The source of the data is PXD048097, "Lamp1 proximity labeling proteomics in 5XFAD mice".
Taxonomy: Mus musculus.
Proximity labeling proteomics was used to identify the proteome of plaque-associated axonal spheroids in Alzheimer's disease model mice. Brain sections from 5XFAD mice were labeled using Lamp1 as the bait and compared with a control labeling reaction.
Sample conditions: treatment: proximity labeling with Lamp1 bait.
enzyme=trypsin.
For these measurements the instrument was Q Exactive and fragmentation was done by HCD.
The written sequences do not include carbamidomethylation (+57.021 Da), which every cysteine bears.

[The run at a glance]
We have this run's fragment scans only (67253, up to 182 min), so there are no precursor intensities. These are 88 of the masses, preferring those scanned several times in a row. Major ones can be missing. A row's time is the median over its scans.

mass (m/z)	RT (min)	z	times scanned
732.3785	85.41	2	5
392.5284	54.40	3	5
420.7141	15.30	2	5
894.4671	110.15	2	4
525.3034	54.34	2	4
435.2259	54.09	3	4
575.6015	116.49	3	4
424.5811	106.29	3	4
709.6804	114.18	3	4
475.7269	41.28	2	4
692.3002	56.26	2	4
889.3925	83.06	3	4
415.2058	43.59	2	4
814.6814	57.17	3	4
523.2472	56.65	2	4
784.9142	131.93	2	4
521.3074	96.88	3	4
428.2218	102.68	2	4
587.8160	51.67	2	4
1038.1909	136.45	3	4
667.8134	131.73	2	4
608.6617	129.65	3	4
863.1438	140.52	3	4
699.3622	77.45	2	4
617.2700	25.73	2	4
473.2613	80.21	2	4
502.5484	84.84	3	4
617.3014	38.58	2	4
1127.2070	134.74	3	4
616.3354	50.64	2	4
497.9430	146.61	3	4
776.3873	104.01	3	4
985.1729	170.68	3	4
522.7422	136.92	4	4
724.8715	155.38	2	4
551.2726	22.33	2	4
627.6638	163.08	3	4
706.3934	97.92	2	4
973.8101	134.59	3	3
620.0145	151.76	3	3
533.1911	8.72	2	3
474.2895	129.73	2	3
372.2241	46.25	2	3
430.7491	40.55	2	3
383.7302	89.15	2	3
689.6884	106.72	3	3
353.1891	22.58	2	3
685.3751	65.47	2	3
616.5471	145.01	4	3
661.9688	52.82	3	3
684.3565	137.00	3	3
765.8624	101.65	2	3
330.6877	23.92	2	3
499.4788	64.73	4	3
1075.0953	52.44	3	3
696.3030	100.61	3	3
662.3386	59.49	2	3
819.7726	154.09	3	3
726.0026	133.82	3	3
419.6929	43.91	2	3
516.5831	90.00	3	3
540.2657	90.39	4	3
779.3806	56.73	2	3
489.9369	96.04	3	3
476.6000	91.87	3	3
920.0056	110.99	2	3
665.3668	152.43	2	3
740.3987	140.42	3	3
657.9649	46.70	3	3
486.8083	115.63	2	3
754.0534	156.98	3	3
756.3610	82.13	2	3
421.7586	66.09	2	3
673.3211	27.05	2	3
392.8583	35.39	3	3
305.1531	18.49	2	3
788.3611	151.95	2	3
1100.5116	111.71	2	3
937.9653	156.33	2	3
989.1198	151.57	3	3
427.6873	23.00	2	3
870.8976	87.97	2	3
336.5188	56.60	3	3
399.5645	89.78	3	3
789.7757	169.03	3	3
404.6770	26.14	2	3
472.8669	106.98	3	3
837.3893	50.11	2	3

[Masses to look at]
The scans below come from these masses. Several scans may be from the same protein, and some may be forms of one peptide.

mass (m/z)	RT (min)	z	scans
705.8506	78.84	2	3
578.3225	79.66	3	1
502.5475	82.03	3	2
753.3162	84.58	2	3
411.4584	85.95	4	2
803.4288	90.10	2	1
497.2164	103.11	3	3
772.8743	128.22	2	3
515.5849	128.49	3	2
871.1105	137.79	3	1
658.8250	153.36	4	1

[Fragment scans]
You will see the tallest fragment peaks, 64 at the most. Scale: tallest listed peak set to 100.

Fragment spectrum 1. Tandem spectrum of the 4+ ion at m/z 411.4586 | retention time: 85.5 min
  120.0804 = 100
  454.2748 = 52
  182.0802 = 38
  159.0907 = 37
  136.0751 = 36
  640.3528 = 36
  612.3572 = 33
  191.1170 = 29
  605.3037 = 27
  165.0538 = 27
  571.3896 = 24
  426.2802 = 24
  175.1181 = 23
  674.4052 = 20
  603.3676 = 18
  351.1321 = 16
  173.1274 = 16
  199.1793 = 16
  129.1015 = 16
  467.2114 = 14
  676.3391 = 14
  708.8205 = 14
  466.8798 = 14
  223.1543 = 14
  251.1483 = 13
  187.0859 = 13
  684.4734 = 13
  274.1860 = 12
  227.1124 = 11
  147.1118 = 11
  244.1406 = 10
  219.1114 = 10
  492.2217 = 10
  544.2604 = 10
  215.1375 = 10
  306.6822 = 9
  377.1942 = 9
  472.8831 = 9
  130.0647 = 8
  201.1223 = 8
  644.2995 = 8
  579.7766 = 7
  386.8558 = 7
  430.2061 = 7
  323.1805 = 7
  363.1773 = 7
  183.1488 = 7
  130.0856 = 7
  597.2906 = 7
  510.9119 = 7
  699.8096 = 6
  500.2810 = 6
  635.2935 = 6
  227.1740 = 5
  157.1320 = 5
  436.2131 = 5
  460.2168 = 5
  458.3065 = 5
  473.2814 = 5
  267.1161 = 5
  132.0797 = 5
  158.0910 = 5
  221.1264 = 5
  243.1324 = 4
Ion assignments: {"175.1181": "y1", "274.1860": "y2", "460.2168": "y8++", "544.2604": "y10++", "579.7766": "y11++", "644.2995": "y12++", "708.8205": "y13++", "227.1740": "b2", "158.0910": "y1-NH3", "635.2935": "y12-H2O++", "699.8096": "y13-H2O++", "199.1793": "a2"}
Call: IIEEAPAPGINPEVR plus a calcium ion in place of two protons (+37.947 Da), site not determined
Reliability: 40%
Could also be: anything else [60%]
From: Methylcrotonoyl-CoA carboxylase subunit alpha, mitochondrial (Mccc1, Q99MR8), if the peptide is right

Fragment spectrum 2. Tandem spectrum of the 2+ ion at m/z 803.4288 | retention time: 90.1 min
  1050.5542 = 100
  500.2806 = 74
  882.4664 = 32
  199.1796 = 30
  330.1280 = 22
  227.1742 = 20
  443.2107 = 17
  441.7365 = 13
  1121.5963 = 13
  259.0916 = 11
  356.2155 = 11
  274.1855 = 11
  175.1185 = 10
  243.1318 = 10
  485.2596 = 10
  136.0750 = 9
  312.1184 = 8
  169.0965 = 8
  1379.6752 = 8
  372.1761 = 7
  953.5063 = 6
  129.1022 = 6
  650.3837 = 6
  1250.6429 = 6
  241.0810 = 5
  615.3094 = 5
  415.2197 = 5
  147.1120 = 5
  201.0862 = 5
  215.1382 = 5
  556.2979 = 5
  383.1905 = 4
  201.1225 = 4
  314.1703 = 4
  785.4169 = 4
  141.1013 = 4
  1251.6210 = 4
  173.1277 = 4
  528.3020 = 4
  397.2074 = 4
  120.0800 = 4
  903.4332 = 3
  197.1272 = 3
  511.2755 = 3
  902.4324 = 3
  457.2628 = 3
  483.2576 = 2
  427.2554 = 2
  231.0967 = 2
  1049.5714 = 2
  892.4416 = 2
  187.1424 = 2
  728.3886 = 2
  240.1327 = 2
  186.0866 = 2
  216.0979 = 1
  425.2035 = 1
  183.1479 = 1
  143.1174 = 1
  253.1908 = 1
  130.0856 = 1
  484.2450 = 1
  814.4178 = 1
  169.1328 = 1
Ion assignments: {"175.1185": "y1", "274.1855": "y2", "500.2806": "y4", "615.3094": "y5", "728.3886": "y6", "785.4169": "y7", "882.4664": "y8", "441.7365": "y8++", "953.5063": "y9", "1050.5542": "y10", "1121.5963": "y11", "1250.6429": "y12", "1379.6752": "y13", "227.1742": "b2", "356.2155": "b3", "485.2596": "b4", "556.2979": "b5", "483.2576": "y4-NH3", "199.1796": "a2", "457.2628": "a4", "528.3020": "a5", "141.1013": "int. AP-CO", "169.0965": "int. AP", "201.0862": "int. EA", "215.1382": "int. IE-CO", "231.0967": "int. EE-CO", "240.1327": "int. APA", "241.0810": "int. EE-H2O", "243.1318": "int. IE", "259.0916": "int. EE", "312.1184": "int. EEA-H2O", "330.1280": "int. EEA", "372.1761": "int. IEE", "383.1905": "int. PGIN[Deamidated]", "443.2107": "int. IEEA"}
Call: IIEEAPAPGIN[Deamidated]PEVR
Reliability: 99%
From: Methylcrotonoyl-CoA carboxylase subunit alpha, mitochondrial (Mccc1, Q99MR8)

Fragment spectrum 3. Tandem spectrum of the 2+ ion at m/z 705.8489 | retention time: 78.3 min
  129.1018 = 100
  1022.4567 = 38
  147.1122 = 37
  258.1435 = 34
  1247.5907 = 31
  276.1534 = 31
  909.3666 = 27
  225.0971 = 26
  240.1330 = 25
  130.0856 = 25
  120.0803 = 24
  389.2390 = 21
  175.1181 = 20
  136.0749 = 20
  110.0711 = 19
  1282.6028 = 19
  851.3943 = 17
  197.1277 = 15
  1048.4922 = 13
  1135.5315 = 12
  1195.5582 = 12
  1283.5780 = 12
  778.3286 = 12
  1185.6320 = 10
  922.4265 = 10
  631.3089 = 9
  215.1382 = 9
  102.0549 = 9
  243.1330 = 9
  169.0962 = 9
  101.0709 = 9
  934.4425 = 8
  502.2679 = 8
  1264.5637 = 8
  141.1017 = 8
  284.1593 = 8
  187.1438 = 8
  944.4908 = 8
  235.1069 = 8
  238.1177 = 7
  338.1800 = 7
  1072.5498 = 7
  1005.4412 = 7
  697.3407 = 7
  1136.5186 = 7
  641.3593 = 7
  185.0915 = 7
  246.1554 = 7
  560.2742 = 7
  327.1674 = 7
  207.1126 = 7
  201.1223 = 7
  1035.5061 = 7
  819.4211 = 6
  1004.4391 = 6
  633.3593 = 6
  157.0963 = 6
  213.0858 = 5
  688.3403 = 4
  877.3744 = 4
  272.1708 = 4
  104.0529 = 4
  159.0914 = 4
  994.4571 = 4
Ion assignments: {"147.1122": "y1", "276.1534": "y2", "389.2390": "y3", "633.3593": "y5", "819.4211": "y7", "934.4425": "y8", "1048.4922": "y9", "1195.5582": "y10", "1282.6028": "y11", "778.3286": "b7", "909.3666": "b8", "1022.4567": "b9", "1135.5315": "b10", "1264.5637": "b11", "129.1018": "y1-H2O", "130.0856": "y1-NH3", "258.1435": "y2-H2O", "1004.4391": "b9-H2O", "1005.4412": "b9-NH3", "994.4571": "a9", "697.3407": "p-NH3++", "207.1126": "int. SF-CO", "215.1382": "int. IE-CO", "235.1069": "int. SF", "243.1330": "int. IE", "102.0549": "immonium E", "104.0529": "immonium M", "120.0803": "immonium F"}
Call: KSFNDDAMLIEK
Reliability: 99%
From: Methylcrotonoyl-CoA carboxylase subunit alpha, mitochondrial (Mccc1, Q99MR8)

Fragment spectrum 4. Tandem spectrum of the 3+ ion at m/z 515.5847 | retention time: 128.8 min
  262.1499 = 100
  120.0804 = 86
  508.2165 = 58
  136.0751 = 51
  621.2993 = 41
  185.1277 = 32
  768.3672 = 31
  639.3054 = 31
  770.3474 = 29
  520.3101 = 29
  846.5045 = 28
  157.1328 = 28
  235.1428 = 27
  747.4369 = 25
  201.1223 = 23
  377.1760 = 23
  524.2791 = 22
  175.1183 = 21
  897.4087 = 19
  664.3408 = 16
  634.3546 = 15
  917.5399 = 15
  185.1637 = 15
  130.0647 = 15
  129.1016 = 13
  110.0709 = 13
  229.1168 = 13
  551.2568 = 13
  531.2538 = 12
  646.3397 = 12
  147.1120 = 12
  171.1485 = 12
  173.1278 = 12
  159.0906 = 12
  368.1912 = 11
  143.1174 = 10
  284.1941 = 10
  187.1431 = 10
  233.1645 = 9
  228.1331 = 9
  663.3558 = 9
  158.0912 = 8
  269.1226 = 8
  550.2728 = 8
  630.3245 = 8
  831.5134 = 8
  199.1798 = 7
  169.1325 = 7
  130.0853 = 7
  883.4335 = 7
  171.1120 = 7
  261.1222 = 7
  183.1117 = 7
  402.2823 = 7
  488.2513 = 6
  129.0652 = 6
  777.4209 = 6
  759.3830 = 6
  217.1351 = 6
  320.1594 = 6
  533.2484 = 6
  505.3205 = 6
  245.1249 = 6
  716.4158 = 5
Ion assignments: {"175.1183": "y1", "262.1499": "y2", "377.1760": "y3", "508.2165": "y4", "621.2993": "y5", "768.3672": "y6", "897.4087": "y7", "320.1594": "b3", "158.0912": "y1-NH3", "245.1249": "b2-H2O", "531.2538": "b6-H2O", "630.3245": "b7-H2O", "235.1428": "a2", "129.0652": "int. GA", "173.1278": "int. TV-CO", "183.1117": "int. TV-H2O", "201.1223": "int. TV", "228.1331": "int. VGA", "229.1168": "int. VE", "120.0804": "immonium F", "136.0751": "immonium Y"}
Call: YVGAGTVEFIMDSR
Reliability: 99%
From: Methylcrotonoyl-CoA carboxylase subunit alpha, mitochondrial (Mccc1, Q99MR8)

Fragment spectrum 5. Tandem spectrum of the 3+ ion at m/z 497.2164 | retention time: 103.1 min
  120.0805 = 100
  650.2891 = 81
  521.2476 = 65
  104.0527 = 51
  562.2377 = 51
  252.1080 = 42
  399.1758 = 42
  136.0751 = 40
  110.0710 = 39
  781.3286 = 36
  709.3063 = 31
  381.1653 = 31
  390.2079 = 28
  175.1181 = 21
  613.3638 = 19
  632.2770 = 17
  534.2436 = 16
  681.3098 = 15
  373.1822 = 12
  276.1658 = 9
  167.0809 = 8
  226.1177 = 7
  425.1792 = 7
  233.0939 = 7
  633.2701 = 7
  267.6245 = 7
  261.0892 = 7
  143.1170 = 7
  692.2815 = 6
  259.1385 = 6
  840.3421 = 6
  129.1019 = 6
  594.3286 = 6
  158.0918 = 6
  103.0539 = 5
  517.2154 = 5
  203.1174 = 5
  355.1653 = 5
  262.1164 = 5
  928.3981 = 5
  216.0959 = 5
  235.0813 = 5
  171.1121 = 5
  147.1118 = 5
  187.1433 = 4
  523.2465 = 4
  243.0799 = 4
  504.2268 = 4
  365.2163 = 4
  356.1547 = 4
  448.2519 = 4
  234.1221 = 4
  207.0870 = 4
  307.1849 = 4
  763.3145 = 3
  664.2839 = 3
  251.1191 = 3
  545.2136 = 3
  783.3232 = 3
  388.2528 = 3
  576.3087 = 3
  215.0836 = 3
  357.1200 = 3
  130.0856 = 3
Ion assignments: {"175.1181": "y1", "276.1658": "y2", "390.2079": "y3", "521.2476": "y4", "650.2891": "y5", "781.3286": "y6", "928.3981": "y7", "252.1080": "b2", "399.1758": "b3", "562.2377": "b4", "709.3063": "b5", "840.3421": "b6", "158.0918": "y1-NH3", "259.1385": "y2-NH3", "373.1822": "y3-NH3", "632.2770": "y5-H2O", "763.3145": "y6-H2O", "235.0813": "b2-NH3", "381.1653": "b3-H2O", "545.2136": "b4-NH3", "692.2815": "b5-NH3", "534.2436": "a4", "681.3098": "a5", "216.0959": "int. NT", "233.0939": "int. ME-CO", "234.1221": "int. NF-CO", "243.0799": "int. ME-H2O", "261.0892": "int. ME", "262.1164": "int. NF", "425.1792": "int. NFY", "104.0527": "immonium M", "110.0710": "immonium H", "120.0805": "immonium F", "136.0751": "immonium Y"}
Call: HNFYFMEMNTR
Reliability: 99%
From: Methylcrotonoyl-CoA carboxylase subunit alpha, mitochondrial (Mccc1, Q99MR8)

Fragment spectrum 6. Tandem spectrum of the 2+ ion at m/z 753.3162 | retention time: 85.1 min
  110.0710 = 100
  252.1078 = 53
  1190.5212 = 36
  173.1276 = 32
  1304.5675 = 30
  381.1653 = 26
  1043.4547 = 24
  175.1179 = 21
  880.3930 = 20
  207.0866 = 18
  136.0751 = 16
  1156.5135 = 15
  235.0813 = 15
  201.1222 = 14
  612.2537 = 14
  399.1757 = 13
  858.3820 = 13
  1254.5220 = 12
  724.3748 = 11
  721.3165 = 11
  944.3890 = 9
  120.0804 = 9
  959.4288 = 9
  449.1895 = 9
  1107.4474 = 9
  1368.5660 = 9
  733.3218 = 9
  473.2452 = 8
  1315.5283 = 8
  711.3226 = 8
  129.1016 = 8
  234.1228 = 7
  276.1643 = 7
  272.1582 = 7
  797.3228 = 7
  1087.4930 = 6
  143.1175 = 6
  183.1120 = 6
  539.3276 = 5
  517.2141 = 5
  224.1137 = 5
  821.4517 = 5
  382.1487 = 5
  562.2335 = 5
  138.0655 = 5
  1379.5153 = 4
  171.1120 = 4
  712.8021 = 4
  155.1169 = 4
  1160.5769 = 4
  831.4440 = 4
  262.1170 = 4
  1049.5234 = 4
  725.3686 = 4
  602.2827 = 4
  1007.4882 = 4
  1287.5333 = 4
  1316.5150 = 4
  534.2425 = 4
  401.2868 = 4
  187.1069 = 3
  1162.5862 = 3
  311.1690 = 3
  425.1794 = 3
Relative to scan 5, this peptide measures about 15.99 Da heavier. Shared peaks include scan 5's b2, b3, b4, y1 and y2. Moved by the same mass: that scan's y6 to 797.3228, y7 to 944.3890.
Ion assignments: {"175.1179": "y1", "276.1643": "y2", "797.3228": "y6", "944.3890": "y7", "1107.4474": "y8", "1254.5220": "y9", "1368.5660": "y10", "252.1078": "b2", "399.1757": "b3", "562.2335": "b4", "473.2452": "y4-CH4SO", "602.2827": "y5-CH4SO", "733.3218": "y6-CH4SO", "880.3930": "y7-CH4SO", "1043.4547": "y8-CH4SO", "1190.5212": "y9-CH4SO", "1304.5675": "y10-CH4SO", "235.0813": "b2-NH3", "381.1653": "b3-H2O", "382.1487": "b3-NH3", "224.1137": "a2", "534.2425": "a4", "721.3165": "p-CH4SO++", "234.1228": "int. NF-CO", "262.1170": "int. NF", "425.1794": "int. NFY", "110.0710": "immonium H", "120.0804": "immonium F", "136.0751": "immonium Y"}
Call: HNFYFMEM[Oxidation]NTR
Reliability: 50%
Could also be: HNFYFM[Oxidation]EMNTR [45%]
The peaks do not settle the modification site.
From: Methylcrotonoyl-CoA carboxylase subunit alpha, mitochondrial (Mccc1, Q99MR8)

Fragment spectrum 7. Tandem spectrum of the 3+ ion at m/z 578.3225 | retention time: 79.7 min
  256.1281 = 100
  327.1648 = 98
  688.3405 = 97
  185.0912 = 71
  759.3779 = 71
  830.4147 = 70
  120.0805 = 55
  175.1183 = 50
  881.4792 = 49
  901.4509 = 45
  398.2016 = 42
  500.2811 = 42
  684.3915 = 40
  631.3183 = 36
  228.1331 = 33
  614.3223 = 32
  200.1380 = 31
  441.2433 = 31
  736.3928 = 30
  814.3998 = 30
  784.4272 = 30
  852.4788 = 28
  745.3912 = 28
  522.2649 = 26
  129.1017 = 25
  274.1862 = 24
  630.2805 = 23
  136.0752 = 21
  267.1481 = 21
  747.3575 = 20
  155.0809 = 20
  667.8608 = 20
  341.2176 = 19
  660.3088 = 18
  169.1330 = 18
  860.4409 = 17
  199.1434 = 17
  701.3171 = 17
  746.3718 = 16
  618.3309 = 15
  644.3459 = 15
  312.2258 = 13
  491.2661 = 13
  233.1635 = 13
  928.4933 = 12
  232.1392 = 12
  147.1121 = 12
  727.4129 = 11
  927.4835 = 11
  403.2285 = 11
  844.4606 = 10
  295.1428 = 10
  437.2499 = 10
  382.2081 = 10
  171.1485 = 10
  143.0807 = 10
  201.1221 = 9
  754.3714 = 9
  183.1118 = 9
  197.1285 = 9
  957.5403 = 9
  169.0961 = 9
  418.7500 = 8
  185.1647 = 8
Compared with scan 2, this peptide measures about 127.10 Da heavier. Shared peaks include scan 2's y1, y2 and y4.
Ion assignments: {"175.1183": "y1", "274.1862": "y2", "403.2285": "y3", "500.2811": "y4", "614.3223": "y5", "727.4129": "y6", "784.4272": "y7", "881.4792": "y8", "441.2433": "y8++", "684.3915": "b6", "852.4788": "b8", "169.1330": "b3-H2O++", "382.2081": "int. PGIN"}
Call: KIIEEAPAPGINPEVR
Reliability: 99%
From: Methylcrotonoyl-CoA carboxylase subunit alpha, mitochondrial (Mccc1, Q99MR8)

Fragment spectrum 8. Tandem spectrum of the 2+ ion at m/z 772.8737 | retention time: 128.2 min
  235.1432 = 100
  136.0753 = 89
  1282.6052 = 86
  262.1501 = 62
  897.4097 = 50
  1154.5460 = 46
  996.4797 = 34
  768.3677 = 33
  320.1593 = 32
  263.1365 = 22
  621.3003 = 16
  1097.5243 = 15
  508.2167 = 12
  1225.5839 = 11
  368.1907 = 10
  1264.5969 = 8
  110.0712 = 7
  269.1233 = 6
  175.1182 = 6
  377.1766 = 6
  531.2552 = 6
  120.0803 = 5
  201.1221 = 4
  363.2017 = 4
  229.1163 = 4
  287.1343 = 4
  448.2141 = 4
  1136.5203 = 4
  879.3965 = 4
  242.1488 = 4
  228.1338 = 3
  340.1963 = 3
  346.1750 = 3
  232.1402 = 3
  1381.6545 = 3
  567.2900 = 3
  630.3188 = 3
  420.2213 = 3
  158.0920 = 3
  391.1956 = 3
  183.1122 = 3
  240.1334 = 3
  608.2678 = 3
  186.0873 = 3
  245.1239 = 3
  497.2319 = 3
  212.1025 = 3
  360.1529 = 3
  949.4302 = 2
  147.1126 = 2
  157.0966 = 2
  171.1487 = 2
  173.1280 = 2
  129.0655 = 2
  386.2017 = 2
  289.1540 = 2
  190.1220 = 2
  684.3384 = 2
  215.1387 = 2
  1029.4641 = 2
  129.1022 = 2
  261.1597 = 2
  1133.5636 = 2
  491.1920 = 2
Same neutral mass as scan 4, at another charge. Shared peaks include scan 4's b3, y1, y2, y3, y4, y5, y6 and y7.
Ion assignments: {"175.1182": "y1", "262.1501": "y2", "377.1766": "y3", "508.2167": "y4", "621.3003": "y5", "768.3677": "y6", "897.4097": "y7", "996.4797": "y8", "1097.5243": "y9", "1154.5460": "y10", "1225.5839": "y11", "1282.6052": "y12", "263.1365": "b2", "320.1593": "b3", "391.1956": "b4", "448.2141": "b5", "158.0920": "y1-NH3", "360.1529": "y3-NH3", "491.1920": "y4-NH3", "879.3965": "y7-H2O", "1264.5969": "y12-H2O", "531.2552": "b6-H2O", "630.3188": "b7-H2O", "235.1432": "a2", "363.2017": "a4", "420.2213": "a5", "129.0655": "int. GA", "129.1022": "int. VG-CO", "157.0966": "int. VG", "173.1280": "int. TV-CO", "183.1122": "int. TV-H2O", "186.0873": "int. GAG", "201.1221": "int. TV", "228.1338": "int. VGA", "229.1163": "int. VE", "261.1597": "int. FI", "287.1343": "int. GAGT", "120.0803": "immonium F", "136.0753": "immonium Y"}
Call: YVGAGTVEFIMDSR
Reliability: 99%
From: Methylcrotonoyl-CoA carboxylase subunit alpha, mitochondrial (Mccc1, Q99MR8)

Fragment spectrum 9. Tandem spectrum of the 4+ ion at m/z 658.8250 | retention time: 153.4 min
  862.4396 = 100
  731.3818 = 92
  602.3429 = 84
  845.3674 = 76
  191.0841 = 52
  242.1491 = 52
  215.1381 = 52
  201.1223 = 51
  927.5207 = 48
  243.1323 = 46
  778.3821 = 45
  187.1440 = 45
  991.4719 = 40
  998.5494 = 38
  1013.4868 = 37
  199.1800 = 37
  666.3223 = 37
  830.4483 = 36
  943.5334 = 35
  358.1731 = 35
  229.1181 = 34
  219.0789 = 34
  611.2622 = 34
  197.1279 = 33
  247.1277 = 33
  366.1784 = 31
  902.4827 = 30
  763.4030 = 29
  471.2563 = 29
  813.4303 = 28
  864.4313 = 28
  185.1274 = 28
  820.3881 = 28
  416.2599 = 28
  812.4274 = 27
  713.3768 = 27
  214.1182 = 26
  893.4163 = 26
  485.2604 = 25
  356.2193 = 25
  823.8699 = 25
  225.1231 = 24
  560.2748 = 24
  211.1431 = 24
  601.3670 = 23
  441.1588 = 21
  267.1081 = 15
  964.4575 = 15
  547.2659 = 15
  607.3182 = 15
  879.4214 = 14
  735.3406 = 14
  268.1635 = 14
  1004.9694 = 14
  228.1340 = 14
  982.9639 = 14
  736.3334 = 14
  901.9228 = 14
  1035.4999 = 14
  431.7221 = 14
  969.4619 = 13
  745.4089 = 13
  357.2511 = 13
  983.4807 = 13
Ion assignments: {"416.2599": "y3", "602.3429": "y4", "731.3818": "y5", "830.4483": "y6", "943.5334": "y7", "1013.4868": "y17++", "242.1491": "b2", "607.3182": "b5", "845.3674": "b15++", "901.9228": "b16++", "713.3768": "y5-H2O", "813.4303": "y6-NH3", "1004.9694": "y17-NH3++", "225.1231": "b2-NH3", "366.1784": "int. VEH"}
Call: LQVEHPVTEMITGTDLVEWQLR plus a calcium ion in place of two protons (+37.947 Da), site not determined
Reliability: 40%
Could also be: anything else [60%]
From: Methylcrotonoyl-CoA carboxylase subunit alpha, mitochondrial (Mccc1, Q99MR8), if the peptide is right

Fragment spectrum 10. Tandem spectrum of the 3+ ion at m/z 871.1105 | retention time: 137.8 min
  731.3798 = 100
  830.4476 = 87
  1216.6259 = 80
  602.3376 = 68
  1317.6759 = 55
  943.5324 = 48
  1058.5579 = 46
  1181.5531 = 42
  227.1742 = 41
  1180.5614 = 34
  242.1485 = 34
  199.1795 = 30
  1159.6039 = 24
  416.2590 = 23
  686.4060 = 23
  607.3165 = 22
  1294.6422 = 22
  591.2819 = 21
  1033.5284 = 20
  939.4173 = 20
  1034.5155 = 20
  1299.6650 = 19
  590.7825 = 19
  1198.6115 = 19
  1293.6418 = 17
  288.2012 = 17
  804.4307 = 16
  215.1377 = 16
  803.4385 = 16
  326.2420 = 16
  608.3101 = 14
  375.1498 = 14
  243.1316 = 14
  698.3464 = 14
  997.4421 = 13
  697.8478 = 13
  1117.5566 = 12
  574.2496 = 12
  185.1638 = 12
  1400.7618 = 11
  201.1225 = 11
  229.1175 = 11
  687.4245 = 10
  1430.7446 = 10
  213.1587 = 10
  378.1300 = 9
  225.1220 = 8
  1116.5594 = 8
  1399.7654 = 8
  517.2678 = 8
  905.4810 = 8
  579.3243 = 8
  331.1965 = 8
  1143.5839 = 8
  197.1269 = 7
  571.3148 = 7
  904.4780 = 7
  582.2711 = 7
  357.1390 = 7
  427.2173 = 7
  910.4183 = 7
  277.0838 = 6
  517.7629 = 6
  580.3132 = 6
Ion assignments: {"288.2012": "y2", "416.2590": "y3", "602.3376": "y4", "731.3798": "y5", "830.4476": "y6", "943.5324": "y7", "1058.5579": "y8", "1159.6039": "y9", "1216.6259": "y10", "1317.6759": "y11", "1430.7446": "y12", "242.1485": "b2", "607.3165": "b5", "803.4385": "b7", "904.4780": "b8", "1033.5284": "b9", "517.2678": "b9++", "1180.5614": "b10", "590.7825": "b10++", "1293.6418": "b11", "697.8478": "b12++", "1198.6115": "y10-H2O", "1299.6650": "y11-H2O", "225.1220": "b2-NH3", "1116.5594": "b10-CH4SO", "582.2711": "b10-NH3++", "579.3243": "a5", "185.1638": "int. LV-CO", "197.1269": "int. PV", "201.1225": "int. VT", "213.1587": "int. LV", "215.1377": "int. IT", "229.1175": "int. VE", "277.0838": "int. EM[Oxidation]", "375.1498": "int. TGTD", "378.1300": "int. TEM[Oxidation]", "427.2173": "int. PVTE", "574.2496": "int. PVTEM[Oxidation]", "591.2819": "b10++ isotope", "698.3464": "b12++ isotope", "905.4810": "b8 isotope", "1117.5566": "b10-CH4SO isotope", "1294.6422": "b11 isotope"}
Call: LQVEHPVTEM[Oxidation]ITGTDLVEWQLR picked at isotope +1
Reliability: 90%
From: Methylcrotonoyl-CoA carboxylase subunit alpha, mitochondrial (Mccc1, Q99MR8)

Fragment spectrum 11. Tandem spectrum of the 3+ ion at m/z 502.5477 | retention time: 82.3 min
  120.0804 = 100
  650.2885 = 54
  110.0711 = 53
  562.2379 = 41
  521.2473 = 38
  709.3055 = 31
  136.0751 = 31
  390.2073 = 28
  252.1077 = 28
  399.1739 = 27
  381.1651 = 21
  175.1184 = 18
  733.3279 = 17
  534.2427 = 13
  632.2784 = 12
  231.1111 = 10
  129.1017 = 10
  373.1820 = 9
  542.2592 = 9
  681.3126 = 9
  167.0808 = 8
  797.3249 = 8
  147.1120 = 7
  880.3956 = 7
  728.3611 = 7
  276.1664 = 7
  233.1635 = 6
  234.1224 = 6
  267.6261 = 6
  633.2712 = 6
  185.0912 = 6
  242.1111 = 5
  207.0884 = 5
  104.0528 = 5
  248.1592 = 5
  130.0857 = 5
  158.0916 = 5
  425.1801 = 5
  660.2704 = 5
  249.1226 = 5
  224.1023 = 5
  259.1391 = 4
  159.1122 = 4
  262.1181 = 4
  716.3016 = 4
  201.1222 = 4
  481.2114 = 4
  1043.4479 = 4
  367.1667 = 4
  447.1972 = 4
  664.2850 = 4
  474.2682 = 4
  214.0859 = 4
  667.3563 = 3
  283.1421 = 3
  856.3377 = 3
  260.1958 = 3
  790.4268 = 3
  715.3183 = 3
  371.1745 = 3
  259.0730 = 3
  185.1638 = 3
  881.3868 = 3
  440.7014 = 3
Against scan 5, the neutral mass is about 15.99 Da heavier. Shared peaks include that scan's b3, b4, b5, y1, y2, y3, y4 and y5. Shifted by that mass: that scan's b6 to 856.3377, y6 to 797.3249.
Ion assignments: {"175.1184": "y1", "276.1664": "y2", "390.2073": "y3", "521.2473": "y4", "650.2885": "y5", "797.3249": "y6", "252.1077": "b2", "399.1739": "b3", "562.2379": "b4", "709.3055": "b5", "856.3377": "b6", "158.0916": "y1-NH3", "259.1391": "y2-NH3", "373.1820": "y3-NH3", "632.2784": "y5-H2O", "733.3279": "y6-CH4SO", "880.3956": "y7-CH4SO", "381.1651": "b3-H2O", "534.2427": "a4", "681.3126": "a5", "481.2114": "p-CH4SO+++", "234.1224": "int. NF-CO", "262.1181": "int. NF", "425.1801": "int. NFY", "104.0528": "immonium M", "110.0711": "immonium H", "120.0804": "immonium F", "136.0751": "immonium Y"}
Call: HNFYFM[Oxidation]EMNTR
Reliability: 99%
From: Methylcrotonoyl-CoA carboxylase subunit alpha, mitochondrial (Mccc1, Q99MR8)

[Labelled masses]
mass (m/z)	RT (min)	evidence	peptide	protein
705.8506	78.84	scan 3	KSFNDDAMLIEK	Mccc1
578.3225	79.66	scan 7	KIIEEAPAPGINPEVR	Mccc1
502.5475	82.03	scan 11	HNFYFM[Oxidation]EMNTR	Mccc1
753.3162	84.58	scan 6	HNFYFMEM[Oxidation]NTR (site uncertain)	Mccc1
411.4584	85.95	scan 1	IIEEAPAPGINPEVR plus a calcium ion in place of two protons (+37.947 Da), site not determined (only a guess)	Mccc1, if the peptide is right
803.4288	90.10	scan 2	IIEEAPAPGIN[Deamidated]PEVR	Mccc1
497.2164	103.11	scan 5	HNFYFMEMNTR	Mccc1
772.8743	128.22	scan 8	YVGAGTVEFIMDSR	Mccc1
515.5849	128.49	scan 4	YVGAGTVEFIMDSR	Mccc1
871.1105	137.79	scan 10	LQVEHPVTEM[Oxidation]ITGTDLVEWQLR picked at isotope +1	Mccc1
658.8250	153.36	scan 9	LQVEHPVTEMITGTDLVEWQLR plus a calcium ion in place of two protons (+37.947 Da), site not determined (only a guess)	Mccc1, if the peptide is right

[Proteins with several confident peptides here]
- Scans 2, 3, 4, 5, 6, 7, 8, 10 and 11: 6 peptides of Methylcrotonoyl-CoA carboxylase subunit alpha, mitochondrial (Mccc1, Q99MR8). These scans cover residues 233-244, 280-295 and 311-357 of its 717 residues. Scans 1 and 9 may belong here too.